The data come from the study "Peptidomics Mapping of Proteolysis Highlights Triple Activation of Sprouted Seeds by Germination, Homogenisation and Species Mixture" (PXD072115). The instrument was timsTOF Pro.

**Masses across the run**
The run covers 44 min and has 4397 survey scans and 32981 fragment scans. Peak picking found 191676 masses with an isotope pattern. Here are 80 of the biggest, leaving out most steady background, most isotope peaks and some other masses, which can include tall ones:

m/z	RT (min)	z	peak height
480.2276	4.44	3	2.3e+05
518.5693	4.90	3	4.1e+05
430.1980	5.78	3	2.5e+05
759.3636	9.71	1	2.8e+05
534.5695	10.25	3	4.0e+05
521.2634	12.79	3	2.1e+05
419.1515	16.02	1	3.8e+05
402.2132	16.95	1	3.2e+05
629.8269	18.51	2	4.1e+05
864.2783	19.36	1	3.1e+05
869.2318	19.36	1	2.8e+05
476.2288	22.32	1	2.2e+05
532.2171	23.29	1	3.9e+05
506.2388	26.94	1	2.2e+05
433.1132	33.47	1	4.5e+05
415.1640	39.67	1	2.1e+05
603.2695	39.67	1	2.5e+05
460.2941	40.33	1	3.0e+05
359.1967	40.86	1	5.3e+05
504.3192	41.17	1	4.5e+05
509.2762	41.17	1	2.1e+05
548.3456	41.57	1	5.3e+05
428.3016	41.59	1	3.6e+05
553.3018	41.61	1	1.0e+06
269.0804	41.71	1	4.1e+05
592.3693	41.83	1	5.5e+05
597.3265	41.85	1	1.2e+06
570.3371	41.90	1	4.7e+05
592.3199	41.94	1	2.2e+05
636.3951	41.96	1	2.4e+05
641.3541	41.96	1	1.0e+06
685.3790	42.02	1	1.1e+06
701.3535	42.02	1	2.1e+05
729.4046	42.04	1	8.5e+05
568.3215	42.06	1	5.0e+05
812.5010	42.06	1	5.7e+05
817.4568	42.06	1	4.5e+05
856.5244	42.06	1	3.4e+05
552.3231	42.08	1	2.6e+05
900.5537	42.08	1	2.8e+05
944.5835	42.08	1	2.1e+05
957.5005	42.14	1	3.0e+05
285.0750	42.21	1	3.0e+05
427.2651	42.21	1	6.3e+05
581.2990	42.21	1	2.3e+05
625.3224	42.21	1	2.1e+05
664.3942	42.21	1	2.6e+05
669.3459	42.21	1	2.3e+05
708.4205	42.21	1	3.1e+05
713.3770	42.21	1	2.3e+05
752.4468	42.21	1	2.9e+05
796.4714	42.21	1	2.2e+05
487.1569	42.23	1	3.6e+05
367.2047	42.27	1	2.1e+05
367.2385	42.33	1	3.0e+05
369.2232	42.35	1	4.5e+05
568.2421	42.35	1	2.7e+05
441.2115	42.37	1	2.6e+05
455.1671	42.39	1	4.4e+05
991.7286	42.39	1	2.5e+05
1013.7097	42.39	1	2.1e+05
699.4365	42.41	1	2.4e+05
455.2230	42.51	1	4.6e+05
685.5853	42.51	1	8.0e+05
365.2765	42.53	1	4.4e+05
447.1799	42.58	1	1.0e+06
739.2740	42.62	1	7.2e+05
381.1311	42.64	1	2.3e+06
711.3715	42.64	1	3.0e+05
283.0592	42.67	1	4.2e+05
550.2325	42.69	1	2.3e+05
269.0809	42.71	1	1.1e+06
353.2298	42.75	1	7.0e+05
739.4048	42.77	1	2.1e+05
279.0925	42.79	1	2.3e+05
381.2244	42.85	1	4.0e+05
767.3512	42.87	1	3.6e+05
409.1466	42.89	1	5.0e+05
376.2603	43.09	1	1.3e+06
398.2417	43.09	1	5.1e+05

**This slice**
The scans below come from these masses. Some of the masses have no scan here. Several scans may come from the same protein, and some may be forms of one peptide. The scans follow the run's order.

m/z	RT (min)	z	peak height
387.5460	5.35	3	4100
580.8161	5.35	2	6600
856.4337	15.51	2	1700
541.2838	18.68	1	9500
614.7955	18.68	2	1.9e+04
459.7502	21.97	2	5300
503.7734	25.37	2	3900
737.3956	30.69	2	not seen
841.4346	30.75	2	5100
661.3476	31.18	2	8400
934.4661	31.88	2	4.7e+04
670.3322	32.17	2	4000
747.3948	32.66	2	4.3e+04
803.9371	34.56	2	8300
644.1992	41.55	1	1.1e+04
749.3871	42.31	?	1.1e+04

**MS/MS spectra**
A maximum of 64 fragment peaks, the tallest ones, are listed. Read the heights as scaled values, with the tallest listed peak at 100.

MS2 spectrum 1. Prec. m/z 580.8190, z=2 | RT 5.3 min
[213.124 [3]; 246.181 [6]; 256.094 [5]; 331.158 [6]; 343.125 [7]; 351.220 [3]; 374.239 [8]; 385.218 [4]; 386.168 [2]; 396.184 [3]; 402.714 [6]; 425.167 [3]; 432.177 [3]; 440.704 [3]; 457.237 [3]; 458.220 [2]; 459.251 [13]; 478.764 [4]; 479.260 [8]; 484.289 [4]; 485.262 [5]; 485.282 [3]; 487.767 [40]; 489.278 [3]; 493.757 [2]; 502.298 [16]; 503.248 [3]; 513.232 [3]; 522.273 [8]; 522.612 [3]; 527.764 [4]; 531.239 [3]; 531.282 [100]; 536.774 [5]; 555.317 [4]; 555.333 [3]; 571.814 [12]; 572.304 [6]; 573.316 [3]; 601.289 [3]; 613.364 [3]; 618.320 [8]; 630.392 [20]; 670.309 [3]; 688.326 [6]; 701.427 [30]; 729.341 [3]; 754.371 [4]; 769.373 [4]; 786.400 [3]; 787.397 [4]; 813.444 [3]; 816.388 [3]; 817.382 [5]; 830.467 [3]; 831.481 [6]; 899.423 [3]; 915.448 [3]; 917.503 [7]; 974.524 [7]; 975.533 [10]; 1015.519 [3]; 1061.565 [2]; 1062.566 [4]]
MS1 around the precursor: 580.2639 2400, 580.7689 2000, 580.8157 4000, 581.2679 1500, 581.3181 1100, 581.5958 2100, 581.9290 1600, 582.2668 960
Peptide call: VSGSEAKQQVK (prob. 0.99)
Protein: Alpha-1,4 glucan phosphorylase (LOC101506144, A0A1S2XHJ1)
Marked peaks: y2 = 246.181, b4 = 331.158, y6++ = 351.220, y3 = 374.239, int. KQQ = 385.218, int. EAKQ = 457.237, y8++ = 459.251, y9-H2O++ = 478.764, y9-NH3++ = 479.260, y4-H2O = 484.289, y9++ = 487.767, y4 = 502.298, a6 = 503.248, b6-H2O = 513.232, y10-H2O++ = 522.273, b6 = 531.239, y10++ = 531.282, prec-H2O++ = 571.814, prec-NH3++ = 572.304, y5-NH3 = 613.364, y5 = 630.392, y6 = 701.427, b8-H2O = 769.373, b8 = 787.397, y7-NH3 = 813.444, y7 = 830.467, b9 = 915.448, y8 = 917.503, y9 = 974.524, y10 = 1061.565

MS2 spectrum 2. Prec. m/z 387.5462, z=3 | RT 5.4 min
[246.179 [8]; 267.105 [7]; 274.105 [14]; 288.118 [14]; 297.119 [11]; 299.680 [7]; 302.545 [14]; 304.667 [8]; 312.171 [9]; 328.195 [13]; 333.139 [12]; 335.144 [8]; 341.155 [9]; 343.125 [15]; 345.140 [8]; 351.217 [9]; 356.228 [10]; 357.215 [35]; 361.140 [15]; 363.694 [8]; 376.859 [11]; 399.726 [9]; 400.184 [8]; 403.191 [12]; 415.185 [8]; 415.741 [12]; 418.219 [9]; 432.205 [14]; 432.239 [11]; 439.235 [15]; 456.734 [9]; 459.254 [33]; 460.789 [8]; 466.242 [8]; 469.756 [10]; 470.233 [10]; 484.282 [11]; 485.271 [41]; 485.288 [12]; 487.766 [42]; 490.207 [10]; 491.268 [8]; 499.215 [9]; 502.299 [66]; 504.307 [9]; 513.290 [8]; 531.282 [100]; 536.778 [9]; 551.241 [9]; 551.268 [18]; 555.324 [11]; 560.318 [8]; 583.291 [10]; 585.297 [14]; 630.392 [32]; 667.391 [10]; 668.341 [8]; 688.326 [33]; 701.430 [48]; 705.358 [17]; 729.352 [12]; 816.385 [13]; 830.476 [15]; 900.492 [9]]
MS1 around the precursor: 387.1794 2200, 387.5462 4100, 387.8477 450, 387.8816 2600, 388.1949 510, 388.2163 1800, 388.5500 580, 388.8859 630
The same neutral mass as scan 1, at another charge and at about the same time. The peaks in common include scan 1's y4, y5, y6, y6++, y7, y8++, y9++ and y10++.
Peptide call: VSGSEAKQQVK (prob. 0.99)
Protein: Alpha-1,4 glucan phosphorylase (LOC101506144, A0A1S2XHJ1)
Marked peaks: y2 = 246.179, int. GSE = 274.105, int. SEA = 288.118, int. AKQ = 328.195, int. GSEA = 345.140, y6++ = 351.217, y3-H2O = 356.228, y3-NH3 = 357.215, y7++ = 415.741, y8++ = 459.254, y4-NH3 = 485.271, y9++ = 487.766, y4 = 502.299, y10++ = 531.282, y5 = 630.392, y6 = 701.430, y7 = 830.476, y8-NH3 = 900.492

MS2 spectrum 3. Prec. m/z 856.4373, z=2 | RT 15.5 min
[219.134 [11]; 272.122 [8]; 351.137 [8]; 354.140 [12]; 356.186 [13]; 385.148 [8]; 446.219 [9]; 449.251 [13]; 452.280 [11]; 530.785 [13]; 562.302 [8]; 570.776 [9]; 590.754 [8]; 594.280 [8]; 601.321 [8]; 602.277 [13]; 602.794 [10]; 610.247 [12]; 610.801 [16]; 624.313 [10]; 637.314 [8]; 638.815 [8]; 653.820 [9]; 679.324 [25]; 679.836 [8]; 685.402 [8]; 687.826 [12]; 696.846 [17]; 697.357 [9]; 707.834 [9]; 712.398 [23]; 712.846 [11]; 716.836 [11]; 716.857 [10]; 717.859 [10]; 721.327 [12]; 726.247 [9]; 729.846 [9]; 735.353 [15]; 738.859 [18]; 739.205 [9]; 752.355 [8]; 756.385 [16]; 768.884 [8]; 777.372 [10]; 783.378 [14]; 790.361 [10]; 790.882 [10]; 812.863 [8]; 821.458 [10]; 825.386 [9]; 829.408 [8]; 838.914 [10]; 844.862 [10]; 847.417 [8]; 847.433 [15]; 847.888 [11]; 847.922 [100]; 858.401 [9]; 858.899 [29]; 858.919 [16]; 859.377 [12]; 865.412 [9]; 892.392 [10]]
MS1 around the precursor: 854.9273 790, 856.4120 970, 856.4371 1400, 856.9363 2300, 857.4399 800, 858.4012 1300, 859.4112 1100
Peptide call: QQVKDLHQQDATTSL (prob. 0.95)
Protein: Alpha-1,4 glucan phosphorylase (LOC101506144, A0A1S2XHJ1)
Marked peaks: y2 = 219.134, b3 = 356.186, b10++ = 610.801, b11-H2O++ = 637.314, b12++ = 696.846, b6 = 712.398, y7 = 735.353, b13-NH3++ = 738.859, b14++ = 790.882, prec-H2O++ = 847.433, prec-NH3++ = 847.922

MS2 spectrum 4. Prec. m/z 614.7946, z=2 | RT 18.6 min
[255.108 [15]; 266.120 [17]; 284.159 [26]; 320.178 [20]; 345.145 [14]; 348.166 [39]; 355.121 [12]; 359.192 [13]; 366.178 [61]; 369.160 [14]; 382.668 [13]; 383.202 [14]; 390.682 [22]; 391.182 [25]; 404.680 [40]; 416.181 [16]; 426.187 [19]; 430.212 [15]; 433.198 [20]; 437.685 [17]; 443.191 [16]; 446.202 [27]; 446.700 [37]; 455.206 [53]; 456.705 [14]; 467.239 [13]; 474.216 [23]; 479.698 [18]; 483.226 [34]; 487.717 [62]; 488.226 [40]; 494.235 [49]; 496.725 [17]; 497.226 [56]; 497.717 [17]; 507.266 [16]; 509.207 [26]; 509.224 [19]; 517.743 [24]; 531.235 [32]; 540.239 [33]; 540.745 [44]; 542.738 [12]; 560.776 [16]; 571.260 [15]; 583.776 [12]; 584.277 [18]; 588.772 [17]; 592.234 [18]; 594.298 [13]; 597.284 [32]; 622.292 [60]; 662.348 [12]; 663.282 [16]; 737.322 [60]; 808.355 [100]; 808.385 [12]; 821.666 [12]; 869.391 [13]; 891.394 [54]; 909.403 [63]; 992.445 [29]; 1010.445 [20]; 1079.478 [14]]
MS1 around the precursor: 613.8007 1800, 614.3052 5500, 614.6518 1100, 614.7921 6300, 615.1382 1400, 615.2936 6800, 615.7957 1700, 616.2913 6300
Peptide call: DLHQQDATTSL (prob. 0.99)
Protein: Alpha-1,4 glucan phosphorylase (LOC101506144, A0A1S2XHJ1)
Marked peaks: y3 = 320.178, b3-H2O = 348.166, b3 = 366.178, b6++ = 369.160, b7++ = 404.680, b8-H2O++ = 446.202, b8-NH3++ = 446.700, b8++ = 455.206, b4 = 494.235, b9-H2O++ = 496.725, b9-NH3++ = 497.226, int. LHQQ = 507.266, int. HQQD = 509.207, b10-H2O++ = 540.239, b10-H2O++ isotope = 540.745, a5 = 594.298, b5 = 622.292, b6 = 737.322, b7 = 808.355, b8-H2O = 891.394, b8 = 909.403, b9-H2O = 992.445, b9 = 1010.445, b10-H2O = 1079.478

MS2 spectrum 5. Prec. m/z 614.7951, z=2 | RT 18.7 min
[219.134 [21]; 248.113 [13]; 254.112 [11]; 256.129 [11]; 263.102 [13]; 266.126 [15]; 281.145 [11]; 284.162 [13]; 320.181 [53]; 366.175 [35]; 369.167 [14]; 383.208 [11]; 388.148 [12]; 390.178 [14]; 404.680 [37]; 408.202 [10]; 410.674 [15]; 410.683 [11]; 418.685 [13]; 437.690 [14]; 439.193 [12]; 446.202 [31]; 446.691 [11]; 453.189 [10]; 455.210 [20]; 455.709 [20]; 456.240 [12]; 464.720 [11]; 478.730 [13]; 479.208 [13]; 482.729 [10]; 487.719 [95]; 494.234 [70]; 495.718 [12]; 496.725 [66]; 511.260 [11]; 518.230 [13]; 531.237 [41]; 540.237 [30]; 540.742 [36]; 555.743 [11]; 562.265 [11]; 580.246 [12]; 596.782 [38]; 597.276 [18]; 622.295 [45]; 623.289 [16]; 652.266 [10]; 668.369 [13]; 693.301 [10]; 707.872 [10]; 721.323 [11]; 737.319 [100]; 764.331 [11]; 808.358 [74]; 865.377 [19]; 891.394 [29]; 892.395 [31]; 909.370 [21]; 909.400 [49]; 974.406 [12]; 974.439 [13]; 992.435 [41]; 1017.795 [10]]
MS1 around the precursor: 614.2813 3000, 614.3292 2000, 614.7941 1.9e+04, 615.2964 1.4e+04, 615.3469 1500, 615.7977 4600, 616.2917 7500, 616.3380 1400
The same precursor as scan 4 and at about the same time. The peaks in common include that scan's b5, b6, b6++, b7, b7++, b8, b8++ and y3.
Peptide call: DLHQQDATTSL (prob. 0.99)
Protein: Alpha-1,4 glucan phosphorylase (LOC101506144, A0A1S2XHJ1)
Marked peaks: y2 = 219.134, int. HQ = 266.126, y3 = 320.181, b3 = 366.175, b6++ = 369.167, b7++ = 404.680, b8-H2O++ = 446.202, b8-NH3++ = 446.691, b8++ = 455.210, b8++ isotope = 455.709, b4 = 494.234, b9-H2O++ = 496.725, b10-H2O++ = 540.237, b10-NH3++ = 540.742, b5 = 622.295, b6 = 737.319, b7 = 808.358, b8-H2O = 891.394, b8-H2O isotope = 892.395, b8 = 909.400, b9-H2O = 992.435

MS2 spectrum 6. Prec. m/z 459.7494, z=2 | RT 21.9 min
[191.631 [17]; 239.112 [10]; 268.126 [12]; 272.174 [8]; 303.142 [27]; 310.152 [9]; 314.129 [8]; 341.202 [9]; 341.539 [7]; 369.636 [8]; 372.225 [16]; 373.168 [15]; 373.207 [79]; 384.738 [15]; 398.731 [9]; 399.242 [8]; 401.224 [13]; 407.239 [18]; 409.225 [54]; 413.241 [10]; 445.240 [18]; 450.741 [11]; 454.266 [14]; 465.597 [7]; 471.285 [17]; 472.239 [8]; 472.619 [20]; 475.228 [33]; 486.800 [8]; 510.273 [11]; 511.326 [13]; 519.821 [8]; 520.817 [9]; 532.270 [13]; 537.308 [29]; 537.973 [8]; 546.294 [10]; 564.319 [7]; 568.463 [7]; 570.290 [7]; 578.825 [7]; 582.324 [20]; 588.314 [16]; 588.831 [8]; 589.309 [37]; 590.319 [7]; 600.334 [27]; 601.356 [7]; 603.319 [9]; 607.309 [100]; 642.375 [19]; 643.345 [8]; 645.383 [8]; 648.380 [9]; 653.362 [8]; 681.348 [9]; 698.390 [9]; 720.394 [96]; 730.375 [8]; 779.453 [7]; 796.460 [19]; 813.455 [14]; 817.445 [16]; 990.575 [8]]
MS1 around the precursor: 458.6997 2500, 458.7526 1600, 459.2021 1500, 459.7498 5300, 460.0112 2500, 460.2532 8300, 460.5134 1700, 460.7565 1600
Peptide call: TPLFSPEK (prob. 0.99)
Protein: Alpha-1,4 glucan phosphorylase (LOC101506144, A0A1S2XHJ1)
Marked peaks: y3 = 373.207, y7++ = 409.225, prec-H2O++ = 450.741, b5 = 546.294, y5 = 607.309, b6 = 643.345, y6 = 720.394, y7 = 817.445

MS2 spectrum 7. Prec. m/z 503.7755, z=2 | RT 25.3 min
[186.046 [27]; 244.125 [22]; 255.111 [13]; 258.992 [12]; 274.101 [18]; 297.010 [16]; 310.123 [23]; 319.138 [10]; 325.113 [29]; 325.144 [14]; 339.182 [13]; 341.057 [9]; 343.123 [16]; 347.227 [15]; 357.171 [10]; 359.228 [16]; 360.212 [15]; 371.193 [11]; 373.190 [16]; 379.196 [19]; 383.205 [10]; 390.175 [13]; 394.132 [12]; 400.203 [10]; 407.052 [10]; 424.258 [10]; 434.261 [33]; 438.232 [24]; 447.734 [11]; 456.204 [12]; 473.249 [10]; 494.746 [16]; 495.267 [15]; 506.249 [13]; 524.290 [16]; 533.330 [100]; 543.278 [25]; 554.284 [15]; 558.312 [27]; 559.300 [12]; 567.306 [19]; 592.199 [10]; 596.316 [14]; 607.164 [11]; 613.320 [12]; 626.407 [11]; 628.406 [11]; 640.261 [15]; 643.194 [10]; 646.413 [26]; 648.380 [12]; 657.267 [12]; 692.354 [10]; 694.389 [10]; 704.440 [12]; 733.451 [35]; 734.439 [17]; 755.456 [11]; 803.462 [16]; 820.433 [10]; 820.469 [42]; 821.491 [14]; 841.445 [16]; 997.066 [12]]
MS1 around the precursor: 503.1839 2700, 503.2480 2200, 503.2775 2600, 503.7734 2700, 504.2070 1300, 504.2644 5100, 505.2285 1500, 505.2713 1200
Peptide call: DASSIVSSIK (prob. 0.99)
Protein: Alpha-1,4 glucan phosphorylase (LOC101506144, A0A1S2XHJ1)
Marked peaks: b3 = 274.101, b4-H2O = 343.123, y3 = 347.227, y4 = 434.261, b5-H2O = 456.204, prec-NH3++ = 495.267, y5 = 533.330, y6-H2O = 628.406, y6 = 646.413, y7 = 733.451, y8-NH3 = 803.462, y8 = 820.469

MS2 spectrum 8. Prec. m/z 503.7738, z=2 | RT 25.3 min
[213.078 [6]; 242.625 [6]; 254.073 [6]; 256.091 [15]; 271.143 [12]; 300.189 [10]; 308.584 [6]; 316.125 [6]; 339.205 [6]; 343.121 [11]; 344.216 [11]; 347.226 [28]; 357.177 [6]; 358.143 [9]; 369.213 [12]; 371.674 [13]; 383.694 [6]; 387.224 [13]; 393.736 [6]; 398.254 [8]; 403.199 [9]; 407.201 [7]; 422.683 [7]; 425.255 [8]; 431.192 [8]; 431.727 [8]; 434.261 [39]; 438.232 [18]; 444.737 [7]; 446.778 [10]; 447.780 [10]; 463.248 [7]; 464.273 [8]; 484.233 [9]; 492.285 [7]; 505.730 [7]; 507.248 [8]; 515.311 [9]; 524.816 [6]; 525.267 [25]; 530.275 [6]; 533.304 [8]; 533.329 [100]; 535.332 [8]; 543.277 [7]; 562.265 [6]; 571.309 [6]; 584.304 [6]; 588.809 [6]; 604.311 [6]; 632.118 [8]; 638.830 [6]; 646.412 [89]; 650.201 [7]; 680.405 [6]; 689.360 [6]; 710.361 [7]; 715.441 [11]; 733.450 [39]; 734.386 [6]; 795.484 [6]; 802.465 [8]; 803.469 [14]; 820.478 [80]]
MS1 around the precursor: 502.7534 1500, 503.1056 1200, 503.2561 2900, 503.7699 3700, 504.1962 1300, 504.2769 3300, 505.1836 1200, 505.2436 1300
The same precursor as scan 7 and at about the same time. The peaks in common include scan 7's y3, y4, y5, y6, y7 and y8.
Peptide call: DASSIVSSIK (prob. 0.99)
Protein: Alpha-1,4 glucan phosphorylase (LOC101506144, A0A1S2XHJ1)
Marked peaks: b3-H2O = 256.091, int. SIV = 300.189, b4-H2O = 343.121, y3 = 347.226, int. SSIV = 387.224, y4 = 434.261, y5 = 533.329, y6 = 646.412, y7-H2O = 715.441, y7 = 733.450, y8-H2O = 802.465, y8 = 820.478

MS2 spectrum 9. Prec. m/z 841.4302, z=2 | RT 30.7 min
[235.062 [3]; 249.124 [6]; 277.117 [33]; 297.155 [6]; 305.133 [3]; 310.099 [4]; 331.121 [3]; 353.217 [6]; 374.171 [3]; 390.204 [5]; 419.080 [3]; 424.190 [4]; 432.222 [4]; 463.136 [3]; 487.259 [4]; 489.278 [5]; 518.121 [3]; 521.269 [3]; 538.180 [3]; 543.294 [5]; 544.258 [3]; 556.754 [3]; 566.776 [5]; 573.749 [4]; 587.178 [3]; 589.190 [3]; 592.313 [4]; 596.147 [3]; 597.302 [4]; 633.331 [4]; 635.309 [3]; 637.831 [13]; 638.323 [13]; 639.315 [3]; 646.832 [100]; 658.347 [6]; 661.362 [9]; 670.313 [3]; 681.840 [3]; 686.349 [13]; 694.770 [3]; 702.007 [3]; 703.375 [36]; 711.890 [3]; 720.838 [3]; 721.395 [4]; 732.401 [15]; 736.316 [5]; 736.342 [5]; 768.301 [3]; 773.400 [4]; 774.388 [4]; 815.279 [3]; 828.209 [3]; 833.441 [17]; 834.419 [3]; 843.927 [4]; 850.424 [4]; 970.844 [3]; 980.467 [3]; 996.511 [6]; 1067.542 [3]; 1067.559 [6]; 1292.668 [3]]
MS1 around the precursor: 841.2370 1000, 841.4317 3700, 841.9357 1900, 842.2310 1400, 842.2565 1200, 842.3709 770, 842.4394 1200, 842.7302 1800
Peptide call: FELPQAYTATAQSVR (prob. 0.99)
Protein: Alpha-1,4 glucan phosphorylase (LOC101506144, A0A1S2XHJ1)
Marked peaks: a2 = 249.124, b2 = 277.117, int. PQA = 297.155, b3 = 390.204, b4 = 487.259, y4 = 489.278, y5-NH3 = 543.294, b5-H2O = 597.302, y12-H2O++ = 637.831, y12-NH3++ = 638.323, y12++ = 646.832, y6 = 661.362, b6 = 686.349, y13++ = 703.375, y7 = 732.401, y8 = 833.441, y9 = 996.511, y10 = 1067.542, y12 = 1292.668

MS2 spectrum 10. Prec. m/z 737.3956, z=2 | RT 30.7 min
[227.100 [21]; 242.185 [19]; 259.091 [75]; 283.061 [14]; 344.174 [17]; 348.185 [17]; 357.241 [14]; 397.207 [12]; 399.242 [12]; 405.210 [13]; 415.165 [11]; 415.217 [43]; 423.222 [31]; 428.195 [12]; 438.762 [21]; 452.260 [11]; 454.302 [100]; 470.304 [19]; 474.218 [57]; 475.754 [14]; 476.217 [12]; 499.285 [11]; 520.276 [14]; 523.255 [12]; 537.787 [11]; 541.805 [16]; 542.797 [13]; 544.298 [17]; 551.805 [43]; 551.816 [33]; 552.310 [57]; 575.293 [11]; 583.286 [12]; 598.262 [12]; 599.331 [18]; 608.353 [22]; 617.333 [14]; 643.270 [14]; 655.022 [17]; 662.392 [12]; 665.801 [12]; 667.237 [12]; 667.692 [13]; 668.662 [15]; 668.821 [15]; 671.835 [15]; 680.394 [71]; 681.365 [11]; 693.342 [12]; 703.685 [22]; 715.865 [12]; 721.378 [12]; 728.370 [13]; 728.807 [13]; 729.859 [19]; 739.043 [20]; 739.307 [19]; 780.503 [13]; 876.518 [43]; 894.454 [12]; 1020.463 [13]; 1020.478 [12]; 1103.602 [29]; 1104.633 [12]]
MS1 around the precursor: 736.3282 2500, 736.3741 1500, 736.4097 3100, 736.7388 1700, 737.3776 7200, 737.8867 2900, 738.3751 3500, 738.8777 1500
Peptide call: EELPEPVPEPPKL (prob. 0.99)
Protein: Alpha-1,4 glucan phosphorylase (LOC101506144, A0A1S2XHJ1)
Marked peaks: y2-H2O = 242.185, b2 = 259.091, a3 = 344.174, y3 = 357.241, int. PEPV = 423.222, y8++ = 438.762, y4 = 454.302, int. PEPVP = 520.276, y10-H2O++ = 542.797, y10++ = 551.805, y10++ isotope = 552.310, b5 = 598.262, y11++ = 608.353, y6-H2O = 662.392, b12++ = 671.835, y6 = 680.394, y8 = 876.518, b9 = 1020.478

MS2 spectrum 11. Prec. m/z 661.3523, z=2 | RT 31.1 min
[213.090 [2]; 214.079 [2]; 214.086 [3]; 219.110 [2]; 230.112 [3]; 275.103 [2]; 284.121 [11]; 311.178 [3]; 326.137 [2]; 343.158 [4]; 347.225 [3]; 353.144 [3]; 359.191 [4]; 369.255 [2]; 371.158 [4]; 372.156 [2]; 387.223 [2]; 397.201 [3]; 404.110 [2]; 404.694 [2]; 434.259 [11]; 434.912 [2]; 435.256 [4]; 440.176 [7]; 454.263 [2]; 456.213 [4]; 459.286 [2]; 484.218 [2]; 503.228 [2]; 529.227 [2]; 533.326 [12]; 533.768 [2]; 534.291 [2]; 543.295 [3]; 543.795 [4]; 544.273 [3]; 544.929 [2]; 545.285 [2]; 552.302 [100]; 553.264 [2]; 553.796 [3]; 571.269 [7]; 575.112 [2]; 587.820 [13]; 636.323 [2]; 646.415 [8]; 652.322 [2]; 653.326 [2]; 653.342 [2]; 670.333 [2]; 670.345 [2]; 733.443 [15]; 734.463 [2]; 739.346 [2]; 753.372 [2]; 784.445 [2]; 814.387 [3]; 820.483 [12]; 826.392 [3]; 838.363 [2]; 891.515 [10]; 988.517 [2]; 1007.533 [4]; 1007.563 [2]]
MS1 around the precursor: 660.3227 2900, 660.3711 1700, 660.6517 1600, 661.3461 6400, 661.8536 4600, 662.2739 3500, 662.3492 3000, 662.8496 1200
Compared with scan 7, the neutral mass is about 315.15 Da heavier. The peaks in common include scan 7's y3, y4, y5, y6, y7 and y8.
Peptide call: FAPDASSIVSSIK (prob. 0.99)
Protein: Alpha-1,4 glucan phosphorylase (LOC101506144, A0A1S2XHJ1)
Marked peaks: b2 = 219.110, y3 = 347.225, int. ASSI = 359.191, int. PDAS = 371.158, int. SSIV = 387.223, y4 = 434.259, b5-H2O = 484.218, y5 = 533.326, y11-H2O++ = 543.295, y11-NH3++ = 543.795, y11++ = 552.302, int. PDASSI = 571.269, y12++ = 587.820, y6 = 646.415, y7 = 733.443, y8 = 820.483, y9 = 891.515, y10-H2O = 988.517

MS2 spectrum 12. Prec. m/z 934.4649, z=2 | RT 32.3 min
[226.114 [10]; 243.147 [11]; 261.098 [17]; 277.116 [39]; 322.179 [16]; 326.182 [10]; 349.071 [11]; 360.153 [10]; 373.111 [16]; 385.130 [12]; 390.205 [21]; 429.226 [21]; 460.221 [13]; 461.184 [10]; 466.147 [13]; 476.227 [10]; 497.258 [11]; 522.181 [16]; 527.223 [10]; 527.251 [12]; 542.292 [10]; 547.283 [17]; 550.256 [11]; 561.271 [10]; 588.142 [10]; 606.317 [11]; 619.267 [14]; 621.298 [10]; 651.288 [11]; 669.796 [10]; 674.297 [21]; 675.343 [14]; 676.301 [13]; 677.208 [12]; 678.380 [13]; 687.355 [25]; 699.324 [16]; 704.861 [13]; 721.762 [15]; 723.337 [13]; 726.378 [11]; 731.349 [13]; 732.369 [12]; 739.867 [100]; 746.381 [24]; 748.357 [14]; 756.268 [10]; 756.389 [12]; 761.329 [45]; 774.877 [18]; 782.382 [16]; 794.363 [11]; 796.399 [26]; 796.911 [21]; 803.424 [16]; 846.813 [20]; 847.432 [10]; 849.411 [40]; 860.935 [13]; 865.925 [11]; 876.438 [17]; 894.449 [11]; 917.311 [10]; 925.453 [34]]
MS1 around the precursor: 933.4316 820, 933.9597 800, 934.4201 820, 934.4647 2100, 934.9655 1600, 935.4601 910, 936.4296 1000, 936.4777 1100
Against scan 9, the neutral mass is about 186.07 Da heavier. Recurring here: that scan's b2 and b3. Shifted by that mass, divided by the ion's charge: that scan's y4 to 675.343 (y6 here), y6 to 847.432 (y8 here), y12++ to 739.867 (y14++ here), y13++ to 796.399 (y15++ here).
Peptide call: FELPQAYTATAQSVRDA (prob. 0.99)
Protein: Alpha-1,4 glucan phosphorylase (LOC101506144, A0A1S2XHJ1)
Marked peaks: b2 = 277.116, b3 = 390.205, int. PQAY = 460.221, y5 = 547.283, int. PQAYT = 561.271, y6 = 675.343, y14-NH3++ = 731.349, y14++ = 739.867, y7 = 746.381, y15++ = 796.399, y8 = 847.432, b7 = 849.411, y16++ = 860.935, prec-H2O++ = 925.453

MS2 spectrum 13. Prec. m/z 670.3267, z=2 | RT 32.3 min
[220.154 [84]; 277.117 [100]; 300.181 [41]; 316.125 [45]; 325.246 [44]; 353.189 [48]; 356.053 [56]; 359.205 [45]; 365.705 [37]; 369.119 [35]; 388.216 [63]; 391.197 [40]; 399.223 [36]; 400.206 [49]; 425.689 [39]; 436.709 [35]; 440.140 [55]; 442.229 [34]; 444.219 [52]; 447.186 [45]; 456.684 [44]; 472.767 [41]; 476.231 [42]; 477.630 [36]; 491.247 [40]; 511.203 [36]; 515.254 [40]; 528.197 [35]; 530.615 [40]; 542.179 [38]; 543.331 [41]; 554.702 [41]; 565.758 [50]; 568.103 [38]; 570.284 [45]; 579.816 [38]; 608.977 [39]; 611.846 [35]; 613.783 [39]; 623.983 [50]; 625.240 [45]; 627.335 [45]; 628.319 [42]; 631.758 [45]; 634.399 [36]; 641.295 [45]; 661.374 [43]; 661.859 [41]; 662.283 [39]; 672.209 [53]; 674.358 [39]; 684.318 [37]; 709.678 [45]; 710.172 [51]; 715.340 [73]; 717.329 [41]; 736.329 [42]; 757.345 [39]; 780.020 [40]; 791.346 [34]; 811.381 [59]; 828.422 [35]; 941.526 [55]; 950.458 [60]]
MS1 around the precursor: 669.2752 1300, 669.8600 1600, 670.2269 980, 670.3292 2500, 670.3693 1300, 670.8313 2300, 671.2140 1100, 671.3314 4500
Peptide call: FELPQAYTATAQ (prob. 0.30); anything else (prob. 0.70)
Protein: Alpha-1,4 glucan phosphorylase (LOC101506144, A0A1S2XHJ1), if the peptide is right
Marked peaks: b2 = 277.117, y5 = 491.247, b8 = 950.458

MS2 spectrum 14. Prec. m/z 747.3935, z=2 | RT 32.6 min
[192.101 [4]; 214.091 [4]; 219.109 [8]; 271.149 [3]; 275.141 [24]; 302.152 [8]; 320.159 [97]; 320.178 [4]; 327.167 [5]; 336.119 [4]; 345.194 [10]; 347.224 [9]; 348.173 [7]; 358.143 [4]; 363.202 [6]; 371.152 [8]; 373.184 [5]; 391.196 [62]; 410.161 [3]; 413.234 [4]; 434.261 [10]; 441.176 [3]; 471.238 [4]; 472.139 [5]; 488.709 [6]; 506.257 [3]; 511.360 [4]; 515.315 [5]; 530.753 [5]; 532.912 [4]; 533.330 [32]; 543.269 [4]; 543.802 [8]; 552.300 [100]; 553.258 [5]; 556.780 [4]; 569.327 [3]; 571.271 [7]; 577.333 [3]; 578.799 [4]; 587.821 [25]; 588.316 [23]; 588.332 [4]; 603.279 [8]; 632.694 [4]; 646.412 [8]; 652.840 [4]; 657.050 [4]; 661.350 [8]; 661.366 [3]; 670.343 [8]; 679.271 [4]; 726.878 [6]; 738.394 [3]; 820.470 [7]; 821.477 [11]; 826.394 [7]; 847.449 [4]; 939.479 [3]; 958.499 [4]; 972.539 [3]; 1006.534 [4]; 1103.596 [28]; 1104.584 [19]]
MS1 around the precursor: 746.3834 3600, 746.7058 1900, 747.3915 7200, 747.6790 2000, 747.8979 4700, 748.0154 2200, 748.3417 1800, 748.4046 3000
Relative to scan 11, the neutral mass is about 172.08 Da heavier. Recurring here: that scan's y3, y4, y5, y6, y8, y11++ and y12++. Moved by the same mass: scan 11's b2 to 391.196 (b4 here).
Peptide call: TAFAPDASSIVSSIK (prob. 0.99)
Protein: Alpha-1,4 glucan phosphorylase (LOC101506144, A0A1S2XHJ1)
Marked peaks: b3-H2O = 302.152, b3 = 320.159, y3 = 347.224, a4 = 363.202, b4-H2O = 373.184, b4 = 391.196, y4 = 434.261, y5-H2O = 515.315, y5 = 533.330, y11++ = 552.300, int. PDASSI = 571.271, y12++ = 587.821, b6 = 603.279, y6 = 646.412, y13-NH3++ = 652.840, y13++ = 661.350, prec-H2O++ = 738.394, y8 = 820.470, y10 = 1006.534, y11 = 1103.596

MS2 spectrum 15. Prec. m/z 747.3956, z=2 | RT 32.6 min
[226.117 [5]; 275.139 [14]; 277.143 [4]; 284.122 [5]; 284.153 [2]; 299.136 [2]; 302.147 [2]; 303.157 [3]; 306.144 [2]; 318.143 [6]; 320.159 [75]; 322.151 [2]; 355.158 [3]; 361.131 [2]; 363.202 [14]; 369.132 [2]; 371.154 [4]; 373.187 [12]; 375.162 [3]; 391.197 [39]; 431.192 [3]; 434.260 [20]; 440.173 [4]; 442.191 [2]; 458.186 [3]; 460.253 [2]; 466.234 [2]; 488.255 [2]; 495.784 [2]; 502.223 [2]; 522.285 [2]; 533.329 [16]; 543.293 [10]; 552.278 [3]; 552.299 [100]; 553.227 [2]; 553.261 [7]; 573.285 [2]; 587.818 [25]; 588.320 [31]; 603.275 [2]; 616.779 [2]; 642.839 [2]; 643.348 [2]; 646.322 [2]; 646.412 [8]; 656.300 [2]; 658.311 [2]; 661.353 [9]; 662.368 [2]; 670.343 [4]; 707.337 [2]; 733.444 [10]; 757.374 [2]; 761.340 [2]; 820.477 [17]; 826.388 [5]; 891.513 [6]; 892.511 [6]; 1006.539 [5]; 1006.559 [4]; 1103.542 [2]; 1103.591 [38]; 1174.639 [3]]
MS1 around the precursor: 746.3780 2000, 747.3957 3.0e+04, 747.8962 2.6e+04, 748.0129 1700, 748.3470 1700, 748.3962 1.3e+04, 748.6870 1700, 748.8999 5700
Same precursor as scan 14 and at about the same time. The peaks in common include scan 14's y5, y6, y8, y10, y11, y11++, y12++ and y13++.
Peptide call: TAFAPDASSIVSSIK (prob. 0.99)
Protein: Alpha-1,4 glucan phosphorylase (LOC101506144, A0A1S2XHJ1)
Marked peaks: int. APD = 284.122, b3-H2O = 302.147, b3 = 320.159, int. APDA = 355.158, a4 = 363.202, int. PDAS = 371.154, b4-H2O = 373.187, b4 = 391.197, int. FAPD = 431.192, y4 = 434.260, int. PDASS = 458.186, y5 = 533.329, y11-H2O++ = 543.293, y11++ = 552.299, y12++ = 587.818, y12++ isotope = 588.320, b6 = 603.275, y6 = 646.412, b7-H2O = 656.300, y13++ = 661.353, y7 = 733.444, b8 = 761.340, y8 = 820.477, y9 = 891.513, y9 isotope = 892.511, y10 = 1006.539, y11 = 1103.591, y12 = 1174.639

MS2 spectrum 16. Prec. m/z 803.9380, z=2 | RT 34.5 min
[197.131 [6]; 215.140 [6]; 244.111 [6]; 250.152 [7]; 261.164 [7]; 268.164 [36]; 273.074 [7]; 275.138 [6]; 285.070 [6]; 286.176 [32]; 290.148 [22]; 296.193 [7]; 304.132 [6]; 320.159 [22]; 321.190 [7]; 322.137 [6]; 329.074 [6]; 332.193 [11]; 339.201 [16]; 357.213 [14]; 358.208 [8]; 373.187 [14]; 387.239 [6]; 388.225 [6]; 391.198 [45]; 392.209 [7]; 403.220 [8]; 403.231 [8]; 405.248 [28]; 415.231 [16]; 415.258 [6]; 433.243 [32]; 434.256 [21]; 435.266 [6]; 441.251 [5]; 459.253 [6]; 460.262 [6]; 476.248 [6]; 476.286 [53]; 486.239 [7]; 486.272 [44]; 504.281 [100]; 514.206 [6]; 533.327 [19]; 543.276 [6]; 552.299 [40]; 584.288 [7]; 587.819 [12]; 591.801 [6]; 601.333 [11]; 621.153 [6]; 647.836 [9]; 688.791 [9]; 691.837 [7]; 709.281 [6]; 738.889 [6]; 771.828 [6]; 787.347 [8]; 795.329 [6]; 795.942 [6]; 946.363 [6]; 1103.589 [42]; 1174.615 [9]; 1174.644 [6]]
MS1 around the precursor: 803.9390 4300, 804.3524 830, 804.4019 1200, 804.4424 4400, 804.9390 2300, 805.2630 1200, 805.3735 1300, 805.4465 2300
Relative to scan 15, this peptide measures about 113.08 Da heavier. Recurring here: that scan's y4, y5, y11, y11++, y12 and y12++. Shifted by that mass: scan 15's b3 to 433.243 (b4 here), b4 to 504.281 (b5 here).
Peptide call: LTAFAPDASSIVSSIK (prob. 0.90)
Protein: Alpha-1,4 glucan phosphorylase (LOC101506144, A0A1S2XHJ1)
Marked peaks: b2-H2O = 197.131, b2 = 215.140, b3-H2O = 268.164, b3 = 286.176, int. AFA = 290.148, int. TAF = 320.159, int. TAFA = 391.198, a4 = 405.248, b4-H2O = 415.231, b4 = 433.243, y4 = 434.256, a5 = 476.286, b5-H2O = 486.272, b5 = 504.281, y5 = 533.327, y11++ = 552.299, y12++ = 587.819, b6 = 601.333, y15-NH3++ = 738.889, y11 = 1103.589, y12 = 1174.644

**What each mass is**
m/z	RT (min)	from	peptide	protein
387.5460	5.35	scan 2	VSGSEAKQQVK	Alpha-1,4 glucan phosphorylase (A0A1S2XHJ1)
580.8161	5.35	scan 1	VSGSEAKQQVK	Alpha-1,4 glucan phosphorylase (A0A1S2XHJ1)
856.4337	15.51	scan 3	QQVKDLHQQDATTSL	Alpha-1,4 glucan phosphorylase (A0A1S2XHJ1)
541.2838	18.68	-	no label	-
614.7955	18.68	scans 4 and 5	DLHQQDATTSL	Alpha-1,4 glucan phosphorylase (A0A1S2XHJ1)
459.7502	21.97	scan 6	TPLFSPEK	Alpha-1,4 glucan phosphorylase (A0A1S2XHJ1)
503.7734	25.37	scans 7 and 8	DASSIVSSIK	Alpha-1,4 glucan phosphorylase (A0A1S2XHJ1)
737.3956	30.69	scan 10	EELPEPVPEPPKL	Alpha-1,4 glucan phosphorylase (A0A1S2XHJ1)
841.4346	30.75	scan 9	FELPQAYTATAQSVR	Alpha-1,4 glucan phosphorylase (A0A1S2XHJ1)
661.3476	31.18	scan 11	FAPDASSIVSSIK	Alpha-1,4 glucan phosphorylase (A0A1S2XHJ1)
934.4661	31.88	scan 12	FELPQAYTATAQSVRDA	Alpha-1,4 glucan phosphorylase (A0A1S2XHJ1)
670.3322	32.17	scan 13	FELPQAYTATAQ (only a guess)	Alpha-1,4 glucan phosphorylase (A0A1S2XHJ1), if the peptide is right
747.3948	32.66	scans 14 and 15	TAFAPDASSIVSSIK	Alpha-1,4 glucan phosphorylase (A0A1S2XHJ1)
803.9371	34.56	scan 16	LTAFAPDASSIVSSIK	Alpha-1,4 glucan phosphorylase (A0A1S2XHJ1)
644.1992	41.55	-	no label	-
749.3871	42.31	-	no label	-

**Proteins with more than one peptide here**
- Scans 1, 2, 3, 4, 5, 6, 7, 8, 9, 10, 11, 12, 14, 15 and 16: 11 peptides of Alpha-1,4 glucan phosphorylase (LOC101506144, A0A1S2XHJ1). These scans cover residues 68-104, 110-134 and 573-585 of its 986 residues. Scan 13 may belong here too.